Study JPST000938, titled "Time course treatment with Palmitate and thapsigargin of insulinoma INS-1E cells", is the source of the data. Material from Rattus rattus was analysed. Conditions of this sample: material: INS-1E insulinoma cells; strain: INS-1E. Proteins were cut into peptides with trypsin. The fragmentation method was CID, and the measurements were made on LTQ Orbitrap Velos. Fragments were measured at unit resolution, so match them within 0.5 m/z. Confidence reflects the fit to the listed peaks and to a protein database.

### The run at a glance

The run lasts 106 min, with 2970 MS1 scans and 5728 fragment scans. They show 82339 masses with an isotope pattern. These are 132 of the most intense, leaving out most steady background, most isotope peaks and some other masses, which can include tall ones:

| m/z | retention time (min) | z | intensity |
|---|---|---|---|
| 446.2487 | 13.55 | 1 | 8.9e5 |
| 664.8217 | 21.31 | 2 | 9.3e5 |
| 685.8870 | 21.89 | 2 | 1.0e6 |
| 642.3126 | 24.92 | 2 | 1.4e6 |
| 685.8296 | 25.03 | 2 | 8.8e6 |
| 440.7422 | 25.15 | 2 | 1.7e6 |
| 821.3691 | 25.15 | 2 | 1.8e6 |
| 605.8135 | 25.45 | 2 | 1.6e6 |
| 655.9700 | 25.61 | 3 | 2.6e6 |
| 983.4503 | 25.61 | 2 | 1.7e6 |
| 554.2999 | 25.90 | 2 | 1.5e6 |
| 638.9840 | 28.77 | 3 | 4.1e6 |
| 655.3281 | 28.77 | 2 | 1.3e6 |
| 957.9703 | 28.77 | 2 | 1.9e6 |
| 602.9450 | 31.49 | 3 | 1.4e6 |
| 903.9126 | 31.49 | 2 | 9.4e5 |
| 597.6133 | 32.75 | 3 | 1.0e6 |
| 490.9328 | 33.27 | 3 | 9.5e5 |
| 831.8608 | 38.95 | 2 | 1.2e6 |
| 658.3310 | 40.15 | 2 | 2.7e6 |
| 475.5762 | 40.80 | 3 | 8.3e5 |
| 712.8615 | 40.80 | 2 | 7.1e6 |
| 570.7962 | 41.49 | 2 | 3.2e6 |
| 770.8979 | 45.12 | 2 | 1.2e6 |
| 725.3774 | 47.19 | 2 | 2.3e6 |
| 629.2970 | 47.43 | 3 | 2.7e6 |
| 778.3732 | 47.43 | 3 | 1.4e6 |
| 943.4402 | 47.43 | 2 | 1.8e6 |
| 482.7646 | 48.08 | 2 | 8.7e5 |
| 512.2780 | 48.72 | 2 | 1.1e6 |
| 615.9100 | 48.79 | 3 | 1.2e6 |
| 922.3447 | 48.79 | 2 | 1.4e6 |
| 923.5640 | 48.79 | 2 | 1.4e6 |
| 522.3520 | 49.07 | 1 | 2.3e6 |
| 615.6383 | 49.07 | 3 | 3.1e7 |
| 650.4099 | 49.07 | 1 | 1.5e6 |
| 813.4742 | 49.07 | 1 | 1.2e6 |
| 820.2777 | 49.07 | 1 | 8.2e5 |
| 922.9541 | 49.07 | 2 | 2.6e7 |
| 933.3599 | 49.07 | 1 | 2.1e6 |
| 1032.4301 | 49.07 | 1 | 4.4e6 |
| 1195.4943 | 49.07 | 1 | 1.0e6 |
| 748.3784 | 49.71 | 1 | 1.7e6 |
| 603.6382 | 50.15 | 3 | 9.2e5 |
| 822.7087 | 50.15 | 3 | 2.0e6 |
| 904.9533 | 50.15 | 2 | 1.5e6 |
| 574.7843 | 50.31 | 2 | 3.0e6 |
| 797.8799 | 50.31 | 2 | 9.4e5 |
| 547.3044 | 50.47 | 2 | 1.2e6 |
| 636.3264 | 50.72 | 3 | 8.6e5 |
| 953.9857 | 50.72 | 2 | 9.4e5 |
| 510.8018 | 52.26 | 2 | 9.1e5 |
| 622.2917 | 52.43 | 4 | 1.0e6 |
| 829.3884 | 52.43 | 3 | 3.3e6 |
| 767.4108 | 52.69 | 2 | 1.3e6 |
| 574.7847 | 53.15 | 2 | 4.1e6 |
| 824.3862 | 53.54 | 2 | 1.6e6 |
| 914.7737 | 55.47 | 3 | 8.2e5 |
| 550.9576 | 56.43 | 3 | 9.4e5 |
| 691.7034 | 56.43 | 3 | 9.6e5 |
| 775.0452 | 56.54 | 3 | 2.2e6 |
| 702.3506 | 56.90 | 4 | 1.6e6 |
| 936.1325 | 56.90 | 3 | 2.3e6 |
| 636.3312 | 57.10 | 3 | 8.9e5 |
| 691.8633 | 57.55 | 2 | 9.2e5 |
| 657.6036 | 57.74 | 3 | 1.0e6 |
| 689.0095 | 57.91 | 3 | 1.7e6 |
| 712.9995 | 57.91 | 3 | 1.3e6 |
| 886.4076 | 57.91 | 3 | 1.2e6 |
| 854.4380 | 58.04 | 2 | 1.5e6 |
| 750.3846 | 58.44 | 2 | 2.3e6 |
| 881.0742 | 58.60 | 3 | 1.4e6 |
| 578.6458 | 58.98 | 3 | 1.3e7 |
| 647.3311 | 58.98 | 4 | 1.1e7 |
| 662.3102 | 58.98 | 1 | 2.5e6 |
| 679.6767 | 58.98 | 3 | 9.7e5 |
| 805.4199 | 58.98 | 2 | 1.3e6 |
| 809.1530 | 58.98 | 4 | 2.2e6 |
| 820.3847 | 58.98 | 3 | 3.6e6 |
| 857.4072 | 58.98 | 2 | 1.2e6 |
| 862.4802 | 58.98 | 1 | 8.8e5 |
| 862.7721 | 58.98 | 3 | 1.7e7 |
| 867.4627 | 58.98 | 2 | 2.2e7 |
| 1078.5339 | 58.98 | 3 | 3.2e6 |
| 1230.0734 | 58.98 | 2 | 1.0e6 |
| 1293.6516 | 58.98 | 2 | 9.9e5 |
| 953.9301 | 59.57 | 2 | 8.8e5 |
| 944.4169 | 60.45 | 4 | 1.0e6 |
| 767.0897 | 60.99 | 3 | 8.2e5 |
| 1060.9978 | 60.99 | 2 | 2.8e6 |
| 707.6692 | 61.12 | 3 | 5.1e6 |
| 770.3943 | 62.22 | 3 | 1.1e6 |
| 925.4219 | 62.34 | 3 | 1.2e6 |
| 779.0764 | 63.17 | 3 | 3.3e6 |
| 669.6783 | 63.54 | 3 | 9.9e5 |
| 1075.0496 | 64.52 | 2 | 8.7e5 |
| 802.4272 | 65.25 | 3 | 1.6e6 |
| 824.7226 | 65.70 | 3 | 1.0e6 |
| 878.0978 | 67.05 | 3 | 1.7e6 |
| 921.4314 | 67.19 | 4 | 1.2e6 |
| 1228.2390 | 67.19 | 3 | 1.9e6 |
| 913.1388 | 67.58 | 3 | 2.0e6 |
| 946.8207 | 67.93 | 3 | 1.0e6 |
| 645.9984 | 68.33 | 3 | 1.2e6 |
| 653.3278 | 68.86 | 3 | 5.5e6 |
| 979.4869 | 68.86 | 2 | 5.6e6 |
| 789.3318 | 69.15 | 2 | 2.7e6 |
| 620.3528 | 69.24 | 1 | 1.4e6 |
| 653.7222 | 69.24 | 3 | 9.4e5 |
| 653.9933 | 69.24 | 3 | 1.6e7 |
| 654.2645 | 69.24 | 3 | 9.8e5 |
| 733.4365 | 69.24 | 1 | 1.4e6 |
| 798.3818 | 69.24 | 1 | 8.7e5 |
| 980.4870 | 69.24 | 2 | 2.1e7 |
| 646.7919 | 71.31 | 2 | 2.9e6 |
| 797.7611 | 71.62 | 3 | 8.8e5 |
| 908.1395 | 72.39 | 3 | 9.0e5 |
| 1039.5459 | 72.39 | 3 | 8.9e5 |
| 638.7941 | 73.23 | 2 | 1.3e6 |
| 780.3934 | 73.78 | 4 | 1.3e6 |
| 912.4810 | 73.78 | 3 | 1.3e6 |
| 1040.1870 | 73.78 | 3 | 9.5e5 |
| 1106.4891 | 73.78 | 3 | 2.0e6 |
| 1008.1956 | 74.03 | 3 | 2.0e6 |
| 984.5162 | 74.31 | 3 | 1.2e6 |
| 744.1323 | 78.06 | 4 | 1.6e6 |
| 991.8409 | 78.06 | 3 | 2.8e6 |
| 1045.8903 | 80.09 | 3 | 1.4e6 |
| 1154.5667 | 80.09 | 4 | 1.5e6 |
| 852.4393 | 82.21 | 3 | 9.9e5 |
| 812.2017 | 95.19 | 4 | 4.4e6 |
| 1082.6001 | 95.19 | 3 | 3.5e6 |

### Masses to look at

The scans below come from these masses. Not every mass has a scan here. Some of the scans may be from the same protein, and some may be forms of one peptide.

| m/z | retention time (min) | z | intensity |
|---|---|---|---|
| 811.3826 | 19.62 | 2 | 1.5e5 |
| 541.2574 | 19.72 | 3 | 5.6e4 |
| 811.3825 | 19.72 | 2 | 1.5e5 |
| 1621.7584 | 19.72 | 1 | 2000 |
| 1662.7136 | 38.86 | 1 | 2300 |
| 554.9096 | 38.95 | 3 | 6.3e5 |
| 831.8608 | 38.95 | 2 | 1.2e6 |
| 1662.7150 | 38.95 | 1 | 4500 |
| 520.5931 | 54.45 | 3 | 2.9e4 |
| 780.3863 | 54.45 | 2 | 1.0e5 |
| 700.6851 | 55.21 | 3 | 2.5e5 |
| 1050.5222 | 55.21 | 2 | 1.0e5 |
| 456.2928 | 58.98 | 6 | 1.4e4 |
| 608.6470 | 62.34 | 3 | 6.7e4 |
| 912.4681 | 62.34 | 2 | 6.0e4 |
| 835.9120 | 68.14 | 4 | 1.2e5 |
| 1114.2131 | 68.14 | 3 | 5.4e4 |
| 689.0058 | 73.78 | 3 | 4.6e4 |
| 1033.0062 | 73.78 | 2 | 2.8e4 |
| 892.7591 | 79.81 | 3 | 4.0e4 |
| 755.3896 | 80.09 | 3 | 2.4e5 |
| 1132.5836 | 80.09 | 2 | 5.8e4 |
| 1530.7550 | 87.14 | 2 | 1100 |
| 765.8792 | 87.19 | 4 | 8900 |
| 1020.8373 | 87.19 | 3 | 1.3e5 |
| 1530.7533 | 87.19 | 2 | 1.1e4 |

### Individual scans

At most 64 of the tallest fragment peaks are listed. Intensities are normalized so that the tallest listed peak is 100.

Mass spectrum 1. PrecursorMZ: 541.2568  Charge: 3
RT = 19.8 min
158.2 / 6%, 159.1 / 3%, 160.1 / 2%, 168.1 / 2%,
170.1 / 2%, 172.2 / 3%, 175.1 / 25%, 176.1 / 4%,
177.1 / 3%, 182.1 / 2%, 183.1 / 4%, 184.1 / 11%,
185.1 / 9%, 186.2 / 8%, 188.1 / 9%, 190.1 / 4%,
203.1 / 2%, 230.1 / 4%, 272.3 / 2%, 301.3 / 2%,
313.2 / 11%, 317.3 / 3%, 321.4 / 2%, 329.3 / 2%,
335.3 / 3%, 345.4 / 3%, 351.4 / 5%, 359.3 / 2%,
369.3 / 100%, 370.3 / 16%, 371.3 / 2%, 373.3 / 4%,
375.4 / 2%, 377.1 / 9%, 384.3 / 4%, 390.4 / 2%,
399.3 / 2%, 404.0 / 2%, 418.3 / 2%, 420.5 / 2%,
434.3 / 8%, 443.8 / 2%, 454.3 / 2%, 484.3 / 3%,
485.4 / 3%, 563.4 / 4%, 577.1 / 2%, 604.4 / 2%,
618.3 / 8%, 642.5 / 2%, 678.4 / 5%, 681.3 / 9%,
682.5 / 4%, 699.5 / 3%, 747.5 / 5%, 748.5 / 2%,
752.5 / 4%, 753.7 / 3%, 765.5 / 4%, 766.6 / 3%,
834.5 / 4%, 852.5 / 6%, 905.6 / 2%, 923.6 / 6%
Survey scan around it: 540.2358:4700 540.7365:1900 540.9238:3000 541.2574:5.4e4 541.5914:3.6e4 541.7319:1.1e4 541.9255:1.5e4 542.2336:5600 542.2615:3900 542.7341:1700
Suggested sequence: [+304.2054]-EEDSSAGTGDPPR - almost certain, 99%
Peak annotations:
158.2 / 6% (y1-NH3), 159.1 / 3% (?), 160.1 / 2% (?), 168.1 / 2% (?),
170.1 / 2% (?), 172.2 / 3% (?), 175.1 / 25% (y1), 176.1 / 4% (?),
177.1 / 3% (?), 182.1 / 2% (?), 183.1 / 4% (?), 184.1 / 11% (?),
185.1 / 9% (?), 186.2 / 8% (?), 188.1 / 9% (?), 190.1 / 4% (?),
203.1 / 2% (?), 230.1 / 4% (?), 272.3 / 2% (y2), 301.3 / 2% (?),
313.2 / 11% (?), 317.3 / 3% (?), 321.4 / 2% (?), 329.3 / 2% (?),
335.3 / 3% (?), 345.4 / 3% (?), 351.4 / 5% (?), 359.3 / 2% (?),
369.3 / 100% (y3), 370.3 / 16% (y3 iso1), 371.3 / 2% (?), 373.3 / 4% (?),
375.4 / 2% (?), 377.1 / 9% (y8-NH3++ or y8-H2O++), 384.3 / 4% (?), 390.4 / 2% (?),
399.3 / 2% (?), 404.0 / 2% (?), 418.3 / 2% (?), 420.5 / 2% (?),
434.3 / 8% (b1), 443.8 / 2% (?), 454.3 / 2% (?), 484.3 / 3% (y4),
485.4 / 3% (?), 563.4 / 4% (b2), 577.1 / 2% (?), 604.4 / 2% (?),
618.3 / 8% (?), 642.5 / 2% (?), 678.4 / 5% (b3), 681.3 / 9% (y7-H2O),
682.5 / 4% (y7-H2O iso1), 699.5 / 3% (y7), 747.5 / 5% (b4-H2O), 748.5 / 2% (b4-H2O iso1),
752.5 / 4% (?), 753.7 / 3% (?), 765.5 / 4% (b4), 766.6 / 3% (?),
834.5 / 4% (b5-H2O), 852.5 / 6% (b5), 905.6 / 2% (?), 923.6 / 6% (b6)

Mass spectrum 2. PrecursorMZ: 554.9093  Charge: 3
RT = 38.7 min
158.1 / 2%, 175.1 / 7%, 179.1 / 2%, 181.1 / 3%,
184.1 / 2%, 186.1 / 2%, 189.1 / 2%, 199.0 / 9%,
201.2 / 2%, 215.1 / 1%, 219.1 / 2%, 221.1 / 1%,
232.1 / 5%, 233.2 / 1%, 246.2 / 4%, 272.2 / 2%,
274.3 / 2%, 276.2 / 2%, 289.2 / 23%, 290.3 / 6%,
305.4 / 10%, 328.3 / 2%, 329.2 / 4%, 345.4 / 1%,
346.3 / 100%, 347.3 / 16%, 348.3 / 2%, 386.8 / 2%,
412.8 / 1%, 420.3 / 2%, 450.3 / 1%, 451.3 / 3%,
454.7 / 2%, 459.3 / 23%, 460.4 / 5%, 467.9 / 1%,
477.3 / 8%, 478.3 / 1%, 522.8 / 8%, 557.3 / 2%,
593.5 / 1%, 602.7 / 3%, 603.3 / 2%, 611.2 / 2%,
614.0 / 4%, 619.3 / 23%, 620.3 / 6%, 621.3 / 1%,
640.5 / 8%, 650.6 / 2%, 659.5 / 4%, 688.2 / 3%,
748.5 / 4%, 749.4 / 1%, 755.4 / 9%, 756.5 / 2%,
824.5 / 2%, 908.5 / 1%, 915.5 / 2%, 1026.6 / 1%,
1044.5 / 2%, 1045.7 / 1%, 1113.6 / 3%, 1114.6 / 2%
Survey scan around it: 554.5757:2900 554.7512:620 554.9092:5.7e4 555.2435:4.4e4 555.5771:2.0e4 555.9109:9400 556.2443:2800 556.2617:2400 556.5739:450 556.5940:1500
Suggested sequence: [+304.2054]-N[+0.9840]GYDC[+57.0215]EC[+57.0215]LGGGR - almost certain, 99%
Peak annotations:
158.1 / 2% (y1-NH3), 175.1 / 7% (y1), 179.1 / 2% (?), 181.1 / 3% (?),
184.1 / 2% (?), 186.1 / 2% (?), 189.1 / 2% (?), 199.0 / 9% (?),
201.2 / 2% (?), 215.1 / 1% (?), 219.1 / 2% (?), 221.1 / 1% (?),
232.1 / 5% (y2), 233.2 / 1% (?), 246.2 / 4% (?), 272.2 / 2% (?),
274.3 / 2% (?), 276.2 / 2% (?), 289.2 / 23% (y3), 290.3 / 6% (?),
305.4 / 10% (?), 328.3 / 2% (y4-H2O), 329.2 / 4% (y4-NH3), 345.4 / 1% (?),
346.3 / 100% (y4), 347.3 / 16% (?), 348.3 / 2% (?), 386.8 / 2% (?),
412.8 / 1% (?), 420.3 / 2% (b1), 450.3 / 1% (?), 451.3 / 3% (?),
454.7 / 2% (?), 459.3 / 23% (y5), 460.4 / 5% (y5 iso1), 467.9 / 1% (?),
477.3 / 8% (b2), 478.3 / 1% (b2 iso1), 522.8 / 8% (b6++), 557.3 / 2% (?),
593.5 / 1% (?), 602.7 / 3% (?), 603.3 / 2% (?), 611.2 / 2% (?),
614.0 / 4% (?), 619.3 / 23% (y6), 620.3 / 6% (y6 iso1), 621.3 / 1% (?),
640.5 / 8% (b3), 650.6 / 2% (?), 659.5 / 4% (b8++), 688.2 / 3% (?),
748.5 / 4% (y7), 749.4 / 1% (y7 iso1), 755.4 / 9% (b4), 756.5 / 2% (b4 iso1),
824.5 / 2% (?), 908.5 / 1% (?), 915.5 / 2% (b5), 1026.6 / 1% (?),
1044.5 / 2% (b6), 1045.7 / 1% (b6 iso1), 1113.6 / 3% (?), 1114.6 / 2% (?)

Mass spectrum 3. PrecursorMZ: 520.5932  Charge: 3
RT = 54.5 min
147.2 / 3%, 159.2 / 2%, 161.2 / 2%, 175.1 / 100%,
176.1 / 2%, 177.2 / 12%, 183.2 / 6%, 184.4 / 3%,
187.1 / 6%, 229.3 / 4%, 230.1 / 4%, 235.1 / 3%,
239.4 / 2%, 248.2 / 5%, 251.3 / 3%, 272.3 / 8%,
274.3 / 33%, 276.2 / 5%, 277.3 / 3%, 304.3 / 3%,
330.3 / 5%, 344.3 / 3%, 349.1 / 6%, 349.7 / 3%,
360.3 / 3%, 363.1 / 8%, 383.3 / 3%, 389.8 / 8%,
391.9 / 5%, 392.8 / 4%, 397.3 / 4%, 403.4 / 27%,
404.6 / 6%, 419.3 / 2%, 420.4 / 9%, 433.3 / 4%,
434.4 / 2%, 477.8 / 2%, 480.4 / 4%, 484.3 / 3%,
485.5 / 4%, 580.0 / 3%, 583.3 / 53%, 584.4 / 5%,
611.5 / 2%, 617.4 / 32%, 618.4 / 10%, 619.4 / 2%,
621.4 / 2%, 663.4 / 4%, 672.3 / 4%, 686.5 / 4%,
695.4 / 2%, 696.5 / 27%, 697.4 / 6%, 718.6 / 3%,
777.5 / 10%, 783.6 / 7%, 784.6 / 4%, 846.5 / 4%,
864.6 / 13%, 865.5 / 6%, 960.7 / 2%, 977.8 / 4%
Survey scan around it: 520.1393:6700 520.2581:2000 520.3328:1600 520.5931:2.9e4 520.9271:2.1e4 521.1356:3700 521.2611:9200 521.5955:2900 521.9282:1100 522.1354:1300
Suggested sequence: [+304.2054]-N[+0.9840]YLSC[+57.0215]DVEVR - almost certain, 98%
Peak annotations:
147.2 / 3% (?), 159.2 / 2% (?), 161.2 / 2% (?), 175.1 / 100% (y1),
176.1 / 2% (?), 177.2 / 12% (?), 183.2 / 6% (?), 184.4 / 3% (?),
187.1 / 6% (?), 229.3 / 4% (?), 230.1 / 4% (?), 235.1 / 3% (?),
239.4 / 2% (?), 248.2 / 5% (?), 251.3 / 3% (?), 272.3 / 8% (?),
274.3 / 33% (y2), 276.2 / 5% (?), 277.3 / 3% (?), 304.3 / 3% (?),
330.3 / 5% (?), 344.3 / 3% (?), 349.1 / 6% (?), 349.7 / 3% (?),
360.3 / 3% (?), 363.1 / 8% (?), 383.3 / 3% (?), 389.8 / 8% (?),
391.9 / 5% (?), 392.8 / 4% (?), 397.3 / 4% (?), 403.4 / 27% (y3),
404.6 / 6% (y3 iso1), 419.3 / 2% (?), 420.4 / 9% (b1), 433.3 / 4% (?),
434.4 / 2% (?), 477.8 / 2% (?), 480.4 / 4% (?), 484.3 / 3% (?),
485.5 / 4% (?), 580.0 / 3% (?), 583.3 / 53% (b2), 584.4 / 5% (b2 iso1),
611.5 / 2% (?), 617.4 / 32% (y5), 618.4 / 10% (y5 iso1), 619.4 / 2% (?),
621.4 / 2% (?), 663.4 / 4% (?), 672.3 / 4% (?), 686.5 / 4% (?),
695.4 / 2% (?), 696.5 / 27% (b3), 697.4 / 6% (b3 iso1), 718.6 / 3% (?),
777.5 / 10% (y6), 783.6 / 7% (b4), 784.6 / 4% (b4 iso1), 846.5 / 4% (?),
864.6 / 13% (y7), 865.5 / 6% (y7 iso1), 960.7 / 2% (?), 977.8 / 4% (?)

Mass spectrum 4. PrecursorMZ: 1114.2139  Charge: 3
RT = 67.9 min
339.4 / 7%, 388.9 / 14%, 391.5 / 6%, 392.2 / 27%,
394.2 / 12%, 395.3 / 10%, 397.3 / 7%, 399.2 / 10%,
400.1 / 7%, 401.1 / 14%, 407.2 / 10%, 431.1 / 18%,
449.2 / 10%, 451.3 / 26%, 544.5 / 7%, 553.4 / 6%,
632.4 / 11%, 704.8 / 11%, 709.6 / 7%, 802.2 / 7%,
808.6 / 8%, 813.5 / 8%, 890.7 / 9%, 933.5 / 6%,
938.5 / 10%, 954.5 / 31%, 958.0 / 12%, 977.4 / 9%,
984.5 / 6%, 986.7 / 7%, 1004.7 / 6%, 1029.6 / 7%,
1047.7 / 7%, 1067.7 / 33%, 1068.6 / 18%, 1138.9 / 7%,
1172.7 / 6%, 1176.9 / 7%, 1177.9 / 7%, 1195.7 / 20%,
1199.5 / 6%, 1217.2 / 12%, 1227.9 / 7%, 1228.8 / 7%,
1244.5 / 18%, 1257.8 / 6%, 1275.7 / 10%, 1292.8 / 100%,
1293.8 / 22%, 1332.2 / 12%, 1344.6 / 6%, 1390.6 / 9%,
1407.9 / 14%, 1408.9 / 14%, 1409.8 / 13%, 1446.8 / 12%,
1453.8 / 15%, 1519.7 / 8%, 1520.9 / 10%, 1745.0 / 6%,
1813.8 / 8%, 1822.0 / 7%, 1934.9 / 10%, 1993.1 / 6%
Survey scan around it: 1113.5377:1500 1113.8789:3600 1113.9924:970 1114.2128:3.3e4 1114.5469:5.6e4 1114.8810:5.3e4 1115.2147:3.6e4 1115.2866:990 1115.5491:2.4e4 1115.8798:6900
Suggested sequence: [+42.0106]-M[+15.9949]DSGFGSDFGGTGGGK[+304.2054]LDPGAIM[+15.9949]EQVK[+304.2054] - almost certain, 99%
Peak annotations:
339.4 / 7% (?), 388.9 / 14% (?), 391.5 / 6% (?), 392.2 / 27% (b3),
394.2 / 12% (?), 395.3 / 10% (?), 397.3 / 7% (?), 399.2 / 10% (?),
400.1 / 7% (?), 401.1 / 14% (?), 407.2 / 10% (?), 431.1 / 18% (b4-H2O),
449.2 / 10% (b4), 451.3 / 26% (y1), 544.5 / 7% (?), 553.4 / 6% (?),
632.4 / 11% (?), 704.8 / 11% (?), 709.6 / 7% (?), 802.2 / 7% (?),
808.6 / 8% (?), 813.5 / 8% (?), 890.7 / 9% (?), 933.5 / 6% (?),
938.5 / 10% (?), 954.5 / 31% (y5), 958.0 / 12% (?), 977.4 / 9% (y12++),
984.5 / 6% (b9-H2O), 986.7 / 7% (?), 1004.7 / 6% (?), 1029.6 / 7% (?),
1047.7 / 7% (?), 1067.7 / 33% (y6), 1068.6 / 18% (y6 iso1), 1138.9 / 7% (y7),
1172.7 / 6% (?), 1176.9 / 7% (?), 1177.9 / 7% (y8-H2O), 1195.7 / 20% (y8),
1199.5 / 6% (b12-H2O), 1217.2 / 12% (?), 1227.9 / 7% (?), 1228.8 / 7% (?),
1244.5 / 18% (?), 1257.8 / 6% (?), 1275.7 / 10% (y9-NH3), 1292.8 / 100% (y9),
1293.8 / 22% (y9 iso1), 1332.2 / 12% (b24++), 1344.6 / 6% (?), 1390.6 / 9% (?),
1407.9 / 14% (y10), 1408.9 / 14% (y10 iso1), 1409.8 / 13% (?), 1446.8 / 12% (y23++),
1453.8 / 15% (?), 1519.7 / 8% (?), 1520.9 / 10% (y11), 1745.0 / 6% (?),
1813.8 / 8% (?), 1822.0 / 7% (?), 1934.9 / 10% (?), 1993.1 / 6% (y13-NH3)

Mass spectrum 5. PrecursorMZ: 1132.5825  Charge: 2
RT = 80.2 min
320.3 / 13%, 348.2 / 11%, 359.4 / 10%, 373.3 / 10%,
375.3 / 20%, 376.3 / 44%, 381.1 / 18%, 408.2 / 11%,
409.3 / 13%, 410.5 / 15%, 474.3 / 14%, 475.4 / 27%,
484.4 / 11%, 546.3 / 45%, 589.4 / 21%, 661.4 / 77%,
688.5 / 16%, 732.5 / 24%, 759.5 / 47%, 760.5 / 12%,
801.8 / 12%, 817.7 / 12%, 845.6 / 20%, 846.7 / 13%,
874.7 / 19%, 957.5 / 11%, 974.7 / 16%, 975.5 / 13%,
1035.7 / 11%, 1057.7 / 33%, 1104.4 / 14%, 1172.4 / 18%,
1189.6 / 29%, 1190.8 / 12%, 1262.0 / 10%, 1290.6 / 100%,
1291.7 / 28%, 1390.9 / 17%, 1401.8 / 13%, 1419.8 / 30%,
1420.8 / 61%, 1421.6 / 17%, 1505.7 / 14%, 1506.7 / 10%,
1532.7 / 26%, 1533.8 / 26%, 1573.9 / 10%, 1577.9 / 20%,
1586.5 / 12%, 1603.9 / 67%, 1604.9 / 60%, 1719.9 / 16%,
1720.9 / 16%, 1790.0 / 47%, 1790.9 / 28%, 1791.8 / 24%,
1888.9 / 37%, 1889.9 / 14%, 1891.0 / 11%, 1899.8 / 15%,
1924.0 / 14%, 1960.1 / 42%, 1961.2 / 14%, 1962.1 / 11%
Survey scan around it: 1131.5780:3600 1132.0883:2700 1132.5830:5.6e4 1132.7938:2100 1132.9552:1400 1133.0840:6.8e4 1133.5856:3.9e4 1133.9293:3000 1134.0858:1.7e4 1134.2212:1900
Suggested sequence: [+304.2054]-AVADALETGEEDAVTEALR - almost certain, 99%
Peak annotations:
320.3 / 13% (?), 348.2 / 11% (a1), 359.4 / 10% (y3), 373.3 / 10% (?),
375.3 / 20% (?), 376.3 / 44% (b1), 381.1 / 18% (?), 408.2 / 11% (?),
409.3 / 13% (?), 410.5 / 15% (?), 474.3 / 14% (?), 475.4 / 27% (b2),
484.4 / 11% (?), 546.3 / 45% (b3), 589.4 / 21% (y5), 661.4 / 77% (b4),
688.5 / 16% (y6), 732.5 / 24% (b5), 759.5 / 47% (y7), 760.5 / 12% (y7 iso1),
801.8 / 12% (?), 817.7 / 12% (a6), 845.6 / 20% (b6), 846.7 / 13% (b6 iso1),
874.7 / 19% (?), 957.5 / 11% (?), 974.7 / 16% (b7), 975.5 / 13% (b7 iso1),
1035.7 / 11% (?), 1057.7 / 33% (b8-H2O), 1104.4 / 14% (?), 1172.4 / 18% (?),
1189.6 / 29% (y11), 1190.8 / 12% (y11 iso1), 1262.0 / 10% (?), 1290.6 / 100% (y12),
1291.7 / 28% (y12 iso1), 1390.9 / 17% (?), 1401.8 / 13% (?), 1419.8 / 30% (y13),
1420.8 / 61% (?), 1421.6 / 17% (?), 1505.7 / 14% (b12), 1506.7 / 10% (b12 iso1),
1532.7 / 26% (y14), 1533.8 / 26% (y14 iso1), 1573.9 / 10% (?), 1577.9 / 20% (?),
1586.5 / 12% (?), 1603.9 / 67% (y15), 1604.9 / 60% (y15 iso1), 1719.9 / 16% (?),
1720.9 / 16% (?), 1790.0 / 47% (y17), 1790.9 / 28% (y17 iso1), 1791.8 / 24% (?),
1888.9 / 37% (y18), 1889.9 / 14% (y18 iso1), 1891.0 / 11% (?), 1899.8 / 15% (?),
1924.0 / 14% (?), 1960.1 / 42% (?), 1961.2 / 14% (?), 1962.1 / 11% (?)

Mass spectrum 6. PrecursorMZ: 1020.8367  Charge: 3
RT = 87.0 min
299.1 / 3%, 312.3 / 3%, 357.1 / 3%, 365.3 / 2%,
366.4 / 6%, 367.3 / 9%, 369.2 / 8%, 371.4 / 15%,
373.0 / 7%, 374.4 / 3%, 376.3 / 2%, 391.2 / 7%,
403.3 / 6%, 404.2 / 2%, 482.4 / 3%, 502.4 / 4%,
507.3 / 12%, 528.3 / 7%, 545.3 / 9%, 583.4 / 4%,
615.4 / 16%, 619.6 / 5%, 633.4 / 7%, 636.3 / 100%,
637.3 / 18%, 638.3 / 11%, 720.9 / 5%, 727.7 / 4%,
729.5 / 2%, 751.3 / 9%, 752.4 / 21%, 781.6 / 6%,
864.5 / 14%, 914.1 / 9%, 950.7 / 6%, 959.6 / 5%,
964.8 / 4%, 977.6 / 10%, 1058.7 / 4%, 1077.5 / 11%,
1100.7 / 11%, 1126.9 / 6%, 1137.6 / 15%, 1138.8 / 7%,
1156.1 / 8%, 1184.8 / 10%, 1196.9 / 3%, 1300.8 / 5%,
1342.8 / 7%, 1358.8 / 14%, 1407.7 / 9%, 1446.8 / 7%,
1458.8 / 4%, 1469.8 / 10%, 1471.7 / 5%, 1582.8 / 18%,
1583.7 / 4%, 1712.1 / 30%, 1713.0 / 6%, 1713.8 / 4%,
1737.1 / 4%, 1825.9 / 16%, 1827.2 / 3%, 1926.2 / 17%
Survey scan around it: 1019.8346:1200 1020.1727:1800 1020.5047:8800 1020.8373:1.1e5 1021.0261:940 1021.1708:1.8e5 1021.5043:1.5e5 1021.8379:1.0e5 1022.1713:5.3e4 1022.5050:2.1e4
Suggested sequence: [+304.2054]-VVESEDYSQQLEIVC[+57.0215]LIDPGC[+57.0215]FR - almost certain, 99%
Peak annotations:
299.1 / 3% (?), 312.3 / 3% (?), 357.1 / 3% (?), 365.3 / 2% (?),
366.4 / 6% (?), 367.3 / 9% (?), 369.2 / 8% (?), 371.4 / 15% (?),
373.0 / 7% (?), 374.4 / 3% (?), 376.3 / 2% (a1), 391.2 / 7% (?),
403.3 / 6% (?), 404.2 / 2% (?), 482.4 / 3% (?), 502.4 / 4% (?),
507.3 / 12% (?), 528.3 / 7% (?), 545.3 / 9% (?), 583.4 / 4% (?),
615.4 / 16% (b3-NH3), 619.6 / 5% (?), 633.4 / 7% (?), 636.3 / 100% (y5),
637.3 / 18% (y5 iso1), 638.3 / 11% (?), 720.9 / 5% (?), 727.7 / 4% (?),
729.5 / 2% (?), 751.3 / 9% (y6), 752.4 / 21% (?), 781.6 / 6% (?),
864.5 / 14% (y7), 914.1 / 9% (?), 950.7 / 6% (?), 959.6 / 5% (?),
964.8 / 4% (?), 977.6 / 10% (y8), 1058.7 / 4% (?), 1077.5 / 11% (?),
1100.7 / 11% (?), 1126.9 / 6% (?), 1137.6 / 15% (y9), 1138.8 / 7% (?),
1156.1 / 8% (?), 1184.8 / 10% (?), 1196.9 / 3% (?), 1300.8 / 5% (?),
1342.8 / 7% (?), 1358.8 / 14% (?), 1407.7 / 9% (?), 1446.8 / 7% (?),
1458.8 / 4% (?), 1469.8 / 10% (b10), 1471.7 / 5% (?), 1582.8 / 18% (b11),
1583.7 / 4% (b11 iso1), 1712.1 / 30% (b12), 1713.0 / 6% (b12 iso1), 1713.8 / 4% (?),
1737.1 / 4% (?), 1825.9 / 16% (?), 1827.2 / 3% (?), 1926.2 / 17% (?)

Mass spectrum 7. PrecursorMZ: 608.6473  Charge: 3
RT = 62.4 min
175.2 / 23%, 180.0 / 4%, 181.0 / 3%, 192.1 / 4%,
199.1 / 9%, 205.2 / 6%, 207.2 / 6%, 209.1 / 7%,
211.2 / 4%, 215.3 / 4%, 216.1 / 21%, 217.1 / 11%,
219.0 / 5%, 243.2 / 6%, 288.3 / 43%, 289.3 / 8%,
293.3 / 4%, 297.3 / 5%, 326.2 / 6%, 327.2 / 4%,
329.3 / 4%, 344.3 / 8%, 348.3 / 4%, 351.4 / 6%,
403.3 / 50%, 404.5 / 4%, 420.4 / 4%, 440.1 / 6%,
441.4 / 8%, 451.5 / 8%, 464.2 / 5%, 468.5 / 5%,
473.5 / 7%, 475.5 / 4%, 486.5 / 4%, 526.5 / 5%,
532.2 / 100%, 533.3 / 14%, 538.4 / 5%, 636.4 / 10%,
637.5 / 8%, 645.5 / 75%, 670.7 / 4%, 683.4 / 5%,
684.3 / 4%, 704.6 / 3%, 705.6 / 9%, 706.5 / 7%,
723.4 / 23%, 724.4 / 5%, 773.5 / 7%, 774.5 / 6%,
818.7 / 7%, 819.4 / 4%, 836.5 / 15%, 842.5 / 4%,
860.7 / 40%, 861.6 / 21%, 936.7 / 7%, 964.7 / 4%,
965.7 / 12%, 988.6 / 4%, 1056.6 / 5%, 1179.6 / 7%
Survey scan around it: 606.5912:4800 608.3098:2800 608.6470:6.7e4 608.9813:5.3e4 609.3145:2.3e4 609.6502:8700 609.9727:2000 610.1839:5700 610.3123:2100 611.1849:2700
Suggested sequence: [+304.2054]-DTDSLQSQIEDIR - almost certain, 99%
Peak annotations:
175.2 / 23% (y1), 180.0 / 4% (?), 181.0 / 3% (?), 192.1 / 4% (?),
199.1 / 9% (?), 205.2 / 6% (?), 207.2 / 6% (?), 209.1 / 7% (?),
211.2 / 4% (?), 215.3 / 4% (?), 216.1 / 21% (?), 217.1 / 11% (?),
219.0 / 5% (?), 243.2 / 6% (?), 288.3 / 43% (y2), 289.3 / 8% (?),
293.3 / 4% (?), 297.3 / 5% (?), 326.2 / 6% (?), 327.2 / 4% (?),
329.3 / 4% (?), 344.3 / 8% (?), 348.3 / 4% (?), 351.4 / 6% (?),
403.3 / 50% (y3), 404.5 / 4% (y3 iso1), 420.4 / 4% (b1), 440.1 / 6% (?),
441.4 / 8% (?), 451.5 / 8% (?), 464.2 / 5% (?), 468.5 / 5% (?),
473.5 / 7% (?), 475.5 / 4% (?), 486.5 / 4% (?), 526.5 / 5% (b7++),
532.2 / 100% (y4), 533.3 / 14% (y4 iso1), 538.4 / 5% (?), 636.4 / 10% (b3),
637.5 / 8% (?), 645.5 / 75% (y5), 670.7 / 4% (?), 683.4 / 5% (?),
684.3 / 4% (?), 704.6 / 3% (?), 705.6 / 9% (?), 706.5 / 7% (?),
723.4 / 23% (b4), 724.4 / 5% (b4 iso1), 773.5 / 7% (y6), 774.5 / 6% (?),
818.7 / 7% (?), 819.4 / 4% (?), 836.5 / 15% (b5), 842.5 / 4% (y7-H2O),
860.7 / 40% (y7), 861.6 / 21% (y7 iso1), 936.7 / 7% (?), 964.7 / 4% (b6),
965.7 / 12% (?), 988.6 / 4% (y8), 1056.6 / 5% (?), 1179.6 / 7% (b8)

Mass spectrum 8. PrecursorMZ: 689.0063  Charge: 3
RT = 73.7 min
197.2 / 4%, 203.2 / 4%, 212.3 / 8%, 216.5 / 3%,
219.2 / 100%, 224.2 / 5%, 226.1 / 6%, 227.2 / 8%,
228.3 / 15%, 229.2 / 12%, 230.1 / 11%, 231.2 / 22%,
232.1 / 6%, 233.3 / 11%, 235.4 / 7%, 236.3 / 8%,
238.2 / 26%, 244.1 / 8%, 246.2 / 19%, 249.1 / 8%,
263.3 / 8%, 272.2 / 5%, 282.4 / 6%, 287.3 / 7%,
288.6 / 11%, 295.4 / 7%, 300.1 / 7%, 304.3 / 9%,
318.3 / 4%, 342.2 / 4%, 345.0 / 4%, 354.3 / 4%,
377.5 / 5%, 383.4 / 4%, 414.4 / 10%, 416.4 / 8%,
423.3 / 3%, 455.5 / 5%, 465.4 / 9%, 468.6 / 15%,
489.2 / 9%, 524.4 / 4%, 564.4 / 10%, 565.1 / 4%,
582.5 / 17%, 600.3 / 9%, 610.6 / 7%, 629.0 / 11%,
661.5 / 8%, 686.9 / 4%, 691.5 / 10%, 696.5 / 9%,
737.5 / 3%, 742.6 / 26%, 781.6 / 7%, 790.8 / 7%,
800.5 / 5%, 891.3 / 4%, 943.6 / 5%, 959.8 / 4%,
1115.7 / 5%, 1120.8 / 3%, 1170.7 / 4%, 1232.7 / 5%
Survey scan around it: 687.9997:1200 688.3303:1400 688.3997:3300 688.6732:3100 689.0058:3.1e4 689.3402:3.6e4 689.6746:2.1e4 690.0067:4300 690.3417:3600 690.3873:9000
Suggested sequence: [+304.2054]-AISDELDHALNDM[+15.9949]TSI - highly likely, 90%
Peak annotations:
197.2 / 4% (?), 203.2 / 4% (?), 212.3 / 8% (?), 216.5 / 3% (?),
219.2 / 100% (y2), 224.2 / 5% (?), 226.1 / 6% (?), 227.2 / 8% (?),
228.3 / 15% (?), 229.2 / 12% (?), 230.1 / 11% (?), 231.2 / 22% (?),
232.1 / 6% (?), 233.3 / 11% (?), 235.4 / 7% (?), 236.3 / 8% (?),
238.2 / 26% (?), 244.1 / 8% (?), 246.2 / 19% (?), 249.1 / 8% (?),
263.3 / 8% (?), 272.2 / 5% (?), 282.4 / 6% (?), 287.3 / 7% (?),
288.6 / 11% (?), 295.4 / 7% (?), 300.1 / 7% (?), 304.3 / 9% (?),
318.3 / 4% (?), 342.2 / 4% (?), 345.0 / 4% (?), 354.3 / 4% (?),
377.5 / 5% (?), 383.4 / 4% (?), 414.4 / 10% (?), 416.4 / 8% (?),
423.3 / 3% (?), 455.5 / 5% (?), 465.4 / 9% (?), 468.6 / 15% (?),
489.2 / 9% (b2), 524.4 / 4% (?), 564.4 / 10% (y5-H2O), 565.1 / 4% (?),
582.5 / 17% (y5), 600.3 / 9% (?), 610.6 / 7% (?), 629.0 / 11% (b9++),
661.5 / 8% (?), 686.9 / 4% (?), 691.5 / 10% (b4), 696.5 / 9% (y6),
737.5 / 3% (?), 742.6 / 26% (b11++), 781.6 / 7% (?), 790.8 / 7% (?),
800.5 / 5% (?), 891.3 / 4% (?), 943.6 / 5% (?), 959.8 / 4% (?),
1115.7 / 5% (?), 1120.8 / 3% (?), 1170.7 / 4% (?), 1232.7 / 5% (?)

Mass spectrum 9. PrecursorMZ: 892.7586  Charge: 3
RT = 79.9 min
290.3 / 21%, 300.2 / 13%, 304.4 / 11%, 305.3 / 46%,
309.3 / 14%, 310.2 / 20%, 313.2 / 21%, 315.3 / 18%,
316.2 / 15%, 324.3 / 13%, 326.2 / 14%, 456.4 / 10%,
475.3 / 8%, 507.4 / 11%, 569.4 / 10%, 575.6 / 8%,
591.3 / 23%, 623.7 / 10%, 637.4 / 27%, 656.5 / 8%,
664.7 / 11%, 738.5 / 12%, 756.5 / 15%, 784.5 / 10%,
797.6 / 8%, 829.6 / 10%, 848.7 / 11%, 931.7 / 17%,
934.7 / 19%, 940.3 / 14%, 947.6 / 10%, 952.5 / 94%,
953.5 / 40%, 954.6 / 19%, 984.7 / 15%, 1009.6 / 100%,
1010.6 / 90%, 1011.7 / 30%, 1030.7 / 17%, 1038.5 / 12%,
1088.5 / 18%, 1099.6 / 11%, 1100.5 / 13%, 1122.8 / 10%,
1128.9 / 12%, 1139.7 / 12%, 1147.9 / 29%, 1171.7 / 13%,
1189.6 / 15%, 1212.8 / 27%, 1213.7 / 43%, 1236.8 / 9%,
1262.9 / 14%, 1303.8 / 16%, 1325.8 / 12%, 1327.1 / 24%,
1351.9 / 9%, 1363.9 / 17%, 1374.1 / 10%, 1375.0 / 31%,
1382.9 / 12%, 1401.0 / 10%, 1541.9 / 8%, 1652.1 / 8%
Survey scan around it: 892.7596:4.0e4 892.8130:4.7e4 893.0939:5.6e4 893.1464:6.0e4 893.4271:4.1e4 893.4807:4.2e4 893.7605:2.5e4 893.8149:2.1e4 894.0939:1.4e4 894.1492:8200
Suggested sequence: [+304.2054]-GC[+57.0215]FSDLDLIDNLGPAM[+15.9949]M[+15.9949]LSDR - almost certain, 99%
Peak annotations:
290.3 / 21% (y2), 300.2 / 13% (?), 304.4 / 11% (?), 305.3 / 46% (?),
309.3 / 14% (?), 310.2 / 20% (?), 313.2 / 21% (?), 315.3 / 18% (?),
316.2 / 15% (?), 324.3 / 13% (?), 326.2 / 14% (?), 456.4 / 10% (?),
475.3 / 8% (?), 507.4 / 11% (?), 569.4 / 10% (?), 575.6 / 8% (?),
591.3 / 23% (?), 623.7 / 10% (?), 637.4 / 27% (y5), 656.5 / 8% (?),
664.7 / 11% (?), 738.5 / 12% (b4-H2O), 756.5 / 15% (b4), 784.5 / 10% (y6),
797.6 / 8% (?), 829.6 / 10% (?), 848.7 / 11% (?), 931.7 / 17% (?),
934.7 / 19% (?), 940.3 / 14% (?), 947.6 / 10% (?), 952.5 / 94% (y8),
953.5 / 40% (y8 iso1), 954.6 / 19% (?), 984.7 / 15% (b6), 1009.6 / 100% (y9),
1010.6 / 90% (?), 1011.7 / 30% (?), 1030.7 / 17% (?), 1038.5 / 12% (?),
1088.5 / 18% (?), 1099.6 / 11% (b7), 1100.5 / 13% (?), 1122.8 / 10% (y10),
1128.9 / 12% (?), 1139.7 / 12% (?), 1147.9 / 29% (?), 1171.7 / 13% (?),
1189.6 / 15% (?), 1212.8 / 27% (b8), 1213.7 / 43% (?), 1236.8 / 9% (y11),
1262.9 / 14% (?), 1303.8 / 16% (?), 1325.8 / 12% (b9), 1327.1 / 24% (?),
1351.9 / 9% (y12), 1363.9 / 17% (?), 1374.1 / 10% (?), 1375.0 / 31% (?),
1382.9 / 12% (?), 1401.0 / 10% (?), 1541.9 / 8% (?), 1652.1 / 8% (?)

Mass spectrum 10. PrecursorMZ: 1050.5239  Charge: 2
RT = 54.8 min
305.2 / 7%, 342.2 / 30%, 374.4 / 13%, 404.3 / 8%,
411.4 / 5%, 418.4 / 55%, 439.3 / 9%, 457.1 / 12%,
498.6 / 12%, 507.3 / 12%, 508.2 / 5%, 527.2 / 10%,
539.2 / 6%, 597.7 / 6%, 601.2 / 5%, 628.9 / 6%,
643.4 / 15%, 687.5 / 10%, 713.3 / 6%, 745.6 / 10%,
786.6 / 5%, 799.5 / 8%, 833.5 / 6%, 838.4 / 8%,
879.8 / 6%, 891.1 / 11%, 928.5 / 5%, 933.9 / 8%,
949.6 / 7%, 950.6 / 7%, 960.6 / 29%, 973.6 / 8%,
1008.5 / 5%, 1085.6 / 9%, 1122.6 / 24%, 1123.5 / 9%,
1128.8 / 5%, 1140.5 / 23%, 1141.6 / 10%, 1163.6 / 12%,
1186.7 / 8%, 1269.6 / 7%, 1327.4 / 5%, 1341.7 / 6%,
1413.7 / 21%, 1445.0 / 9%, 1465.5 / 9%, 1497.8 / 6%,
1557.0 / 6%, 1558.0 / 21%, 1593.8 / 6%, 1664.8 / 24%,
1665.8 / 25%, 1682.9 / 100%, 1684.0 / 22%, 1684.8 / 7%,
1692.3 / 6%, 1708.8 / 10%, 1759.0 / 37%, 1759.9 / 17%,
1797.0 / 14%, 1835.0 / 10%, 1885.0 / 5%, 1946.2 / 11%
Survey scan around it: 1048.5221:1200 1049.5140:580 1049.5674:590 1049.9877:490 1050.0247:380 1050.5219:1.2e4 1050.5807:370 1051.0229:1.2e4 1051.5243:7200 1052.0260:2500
Suggested sequence: [+304.2054]-LPATSGEPESAVISN[+0.9840]GEH - highly likely, 90%
Peak annotations:
305.2 / 7% (?), 342.2 / 30% (y3), 374.4 / 13% (?), 404.3 / 8% (?),
411.4 / 5% (?), 418.4 / 55% (b1), 439.3 / 9% (y4-H2O), 457.1 / 12% (?),
498.6 / 12% (?), 507.3 / 12% (?), 508.2 / 5% (?), 527.2 / 10% (y5-NH3),
539.2 / 6% (?), 597.7 / 6% (?), 601.2 / 5% (?), 628.9 / 6% (?),
643.4 / 15% (?), 687.5 / 10% (b4), 713.3 / 6% (?), 745.6 / 10% (?),
786.6 / 5% (?), 799.5 / 8% (?), 833.5 / 6% (?), 838.4 / 8% (?),
879.8 / 6% (?), 891.1 / 11% (?), 928.5 / 5% (?), 933.9 / 8% (?),
949.6 / 7% (?), 950.6 / 7% (?), 960.6 / 29% (b7), 973.6 / 8% (?),
1008.5 / 5% (?), 1085.6 / 9% (?), 1122.6 / 24% (y11-H2O), 1123.5 / 9% (y11-H2O iso1),
1128.8 / 5% (?), 1140.5 / 23% (y11), 1141.6 / 10% (y11 iso1), 1163.6 / 12% (?),
1186.7 / 8% (b9), 1269.6 / 7% (y12), 1327.4 / 5% (?), 1341.7 / 6% (?),
1413.7 / 21% (y14), 1445.0 / 9% (?), 1465.5 / 9% (?), 1497.8 / 6% (y15-NH3),
1557.0 / 6% (b13), 1558.0 / 21% (?), 1593.8 / 6% (?), 1664.8 / 24% (y17-H2O),
1665.8 / 25% (?), 1682.9 / 100% (y17), 1684.0 / 22% (y17 iso1), 1684.8 / 7% (?),
1692.3 / 6% (?), 1708.8 / 10% (?), 1759.0 / 37% (b15), 1759.9 / 17% (b15 iso1),
1797.0 / 14% (?), 1835.0 / 10% (?), 1885.0 / 5% (?), 1946.2 / 11% (?)

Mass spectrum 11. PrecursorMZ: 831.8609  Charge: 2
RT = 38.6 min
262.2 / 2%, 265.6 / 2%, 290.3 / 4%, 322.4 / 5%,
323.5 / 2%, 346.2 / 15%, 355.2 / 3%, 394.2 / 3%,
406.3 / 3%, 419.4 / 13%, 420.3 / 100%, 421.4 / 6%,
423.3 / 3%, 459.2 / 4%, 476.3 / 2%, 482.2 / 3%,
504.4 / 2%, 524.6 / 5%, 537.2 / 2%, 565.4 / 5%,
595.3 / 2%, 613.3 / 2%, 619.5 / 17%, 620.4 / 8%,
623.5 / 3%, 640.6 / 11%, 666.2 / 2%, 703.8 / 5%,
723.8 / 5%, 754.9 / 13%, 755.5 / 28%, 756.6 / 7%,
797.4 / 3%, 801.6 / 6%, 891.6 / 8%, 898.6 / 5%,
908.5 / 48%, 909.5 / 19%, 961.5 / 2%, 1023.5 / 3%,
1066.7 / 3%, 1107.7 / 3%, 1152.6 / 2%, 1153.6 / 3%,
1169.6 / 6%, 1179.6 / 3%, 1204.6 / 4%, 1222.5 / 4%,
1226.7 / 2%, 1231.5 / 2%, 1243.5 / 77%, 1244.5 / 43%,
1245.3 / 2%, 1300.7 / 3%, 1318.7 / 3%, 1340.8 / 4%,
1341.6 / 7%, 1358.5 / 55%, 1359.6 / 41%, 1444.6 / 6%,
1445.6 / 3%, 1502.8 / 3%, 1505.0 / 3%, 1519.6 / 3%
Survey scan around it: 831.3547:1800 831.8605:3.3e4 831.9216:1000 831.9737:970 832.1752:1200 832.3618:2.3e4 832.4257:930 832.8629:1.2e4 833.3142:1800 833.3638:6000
Same neutral mass as scan 2, in a different charge state and at about the same time. Recurring here: scan 2's b1, b3, b4, y4 and y6.
Suggested sequence: [+304.2054]-N[+0.9840]GYDC[+57.0215]EC[+57.0215]LGGGR - highly likely, 85%
Peak annotations:
262.2 / 2% (?), 265.6 / 2% (?), 290.3 / 4% (?), 322.4 / 5% (?),
323.5 / 2% (?), 346.2 / 15% (y4), 355.2 / 3% (?), 394.2 / 3% (?),
406.3 / 3% (?), 419.4 / 13% (?), 420.3 / 100% (b1), 421.4 / 6% (b1 iso1),
423.3 / 3% (?), 459.2 / 4% (?), 476.3 / 2% (?), 482.2 / 3% (?),
504.4 / 2% (?), 524.6 / 5% (?), 537.2 / 2% (?), 565.4 / 5% (?),
595.3 / 2% (?), 613.3 / 2% (?), 619.5 / 17% (y6), 620.4 / 8% (y6 iso1),
623.5 / 3% (b3-NH3), 640.6 / 11% (b3), 666.2 / 2% (?), 703.8 / 5% (?),
723.8 / 5% (?), 754.9 / 13% (?), 755.5 / 28% (b4), 756.6 / 7% (b4 iso1),
797.4 / 3% (?), 801.6 / 6% (?), 891.6 / 8% (y8-NH3), 898.6 / 5% (b5-NH3),
908.5 / 48% (y8), 909.5 / 19% (y8 iso1), 961.5 / 2% (?), 1023.5 / 3% (y9),
1066.7 / 3% (?), 1107.7 / 3% (?), 1152.6 / 2% (?), 1153.6 / 3% (?),
1169.6 / 6% (y10-NH3), 1179.6 / 3% (?), 1204.6 / 4% (b7), 1222.5 / 4% (?),
1226.7 / 2% (y11-NH3), 1231.5 / 2% (?), 1243.5 / 77% (y11), 1244.5 / 43% (y11 iso1),
1245.3 / 2% (?), 1300.7 / 3% (b8-NH3), 1318.7 / 3% (?), 1340.8 / 4% (?),
1341.6 / 7% (?), 1358.5 / 55% (?), 1359.6 / 41% (?), 1444.6 / 6% (?),
1445.6 / 3% (?), 1502.8 / 3% (?), 1505.0 / 3% (?), 1519.6 / 3% (?)

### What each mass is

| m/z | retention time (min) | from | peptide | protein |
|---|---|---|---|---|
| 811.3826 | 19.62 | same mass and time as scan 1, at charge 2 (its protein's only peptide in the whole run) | [+304.2054]-EEDSSAGTGDPPR | Usp5 (rests on one peptide) |
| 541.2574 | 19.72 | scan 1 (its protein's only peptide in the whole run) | [+304.2054]-EEDSSAGTGDPPR | Usp5 (rests on one peptide) |
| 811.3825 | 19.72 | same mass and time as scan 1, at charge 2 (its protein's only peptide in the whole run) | [+304.2054]-EEDSSAGTGDPPR | Usp5 (rests on one peptide) |
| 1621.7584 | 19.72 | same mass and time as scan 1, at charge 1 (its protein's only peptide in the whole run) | [+304.2054]-EEDSSAGTGDPPR | Usp5 (rests on one peptide) |
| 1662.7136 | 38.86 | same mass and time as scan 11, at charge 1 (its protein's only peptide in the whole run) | [+304.2054]-N[+0.9840]GYDC[+57.0215]EC[+57.0215]LGGGR | Phpt1 (rests on one peptide) |
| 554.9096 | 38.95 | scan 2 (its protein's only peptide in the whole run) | [+304.2054]-N[+0.9840]GYDC[+57.0215]EC[+57.0215]LGGGR | Phpt1 (rests on one peptide) |
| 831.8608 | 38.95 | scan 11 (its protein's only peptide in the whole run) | [+304.2054]-N[+0.9840]GYDC[+57.0215]EC[+57.0215]LGGGR | Phpt1 (rests on one peptide) |
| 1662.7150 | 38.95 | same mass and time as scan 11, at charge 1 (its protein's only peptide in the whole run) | [+304.2054]-N[+0.9840]GYDC[+57.0215]EC[+57.0215]LGGGR | Phpt1 (rests on one peptide) |
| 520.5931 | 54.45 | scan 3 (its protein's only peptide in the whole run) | [+304.2054]-N[+0.9840]YLSC[+57.0215]DVEVR | Gpd2 (rests on one peptide) |
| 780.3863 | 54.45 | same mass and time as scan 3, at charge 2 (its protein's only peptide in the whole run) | [+304.2054]-N[+0.9840]YLSC[+57.0215]DVEVR | Gpd2 (rests on one peptide) |
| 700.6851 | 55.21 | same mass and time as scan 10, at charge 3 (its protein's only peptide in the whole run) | [+304.2054]-LPATSGEPESAVISN[+0.9840]GEH | Hmgcs1 (rests on one peptide) |
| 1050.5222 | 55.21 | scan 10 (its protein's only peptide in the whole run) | [+304.2054]-LPATSGEPESAVISN[+0.9840]GEH | Hmgcs1 (rests on one peptide) |
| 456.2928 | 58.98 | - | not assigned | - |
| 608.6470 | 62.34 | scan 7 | [+304.2054]-DTDSLQSQIEDIR | Macf1 |
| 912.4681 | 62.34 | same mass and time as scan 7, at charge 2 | [+304.2054]-DTDSLQSQIEDIR | Macf1 |
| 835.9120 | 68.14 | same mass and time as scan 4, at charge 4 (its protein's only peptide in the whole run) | [+42.0106]-M[+15.9949]DSGFGSDFGGTGGGK[+304.2054]LDPGAIM[+15.9949]EQVK[+304.2054] | Timm13 (rests on one peptide) |
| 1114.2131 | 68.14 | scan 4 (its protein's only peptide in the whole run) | [+42.0106]-M[+15.9949]DSGFGSDFGGTGGGK[+304.2054]LDPGAIM[+15.9949]EQVK[+304.2054] | Timm13 (rests on one peptide) |
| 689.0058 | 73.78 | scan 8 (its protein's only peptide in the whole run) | [+304.2054]-AISDELDHALNDM[+15.9949]TSI | RCG62531, isoform CRA_d (A6J6J9) (rests on one peptide) |
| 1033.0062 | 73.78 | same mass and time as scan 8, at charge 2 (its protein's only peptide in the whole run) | [+304.2054]-AISDELDHALNDM[+15.9949]TSI | RCG62531, isoform CRA_d (A6J6J9) (rests on one peptide) |
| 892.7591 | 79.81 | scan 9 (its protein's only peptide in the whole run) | [+304.2054]-GC[+57.0215]FSDLDLIDNLGPAM[+15.9949]M[+15.9949]LSDR | Nup85 (rests on one peptide) |
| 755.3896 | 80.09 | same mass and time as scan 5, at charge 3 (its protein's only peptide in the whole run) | [+304.2054]-AVADALETGEEDAVTEALR | Ric8a (rests on one peptide) |
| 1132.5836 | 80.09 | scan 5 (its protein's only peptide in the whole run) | [+304.2054]-AVADALETGEEDAVTEALR | Ric8a (rests on one peptide) |
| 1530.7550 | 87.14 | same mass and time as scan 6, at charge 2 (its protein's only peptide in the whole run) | [+304.2054]-VVESEDYSQQLEIVC[+57.0215]LIDPGC[+57.0215]FR | Sbds (rests on one peptide) |
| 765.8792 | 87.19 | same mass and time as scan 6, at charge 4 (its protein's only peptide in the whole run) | [+304.2054]-VVESEDYSQQLEIVC[+57.0215]LIDPGC[+57.0215]FR | Sbds (rests on one peptide) |
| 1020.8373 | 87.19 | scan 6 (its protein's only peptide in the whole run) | [+304.2054]-VVESEDYSQQLEIVC[+57.0215]LIDPGC[+57.0215]FR | Sbds (rests on one peptide) |
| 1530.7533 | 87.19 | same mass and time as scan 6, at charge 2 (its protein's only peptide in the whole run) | [+304.2054]-VVESEDYSQQLEIVC[+57.0215]LIDPGC[+57.0215]FR | Sbds (rests on one peptide) |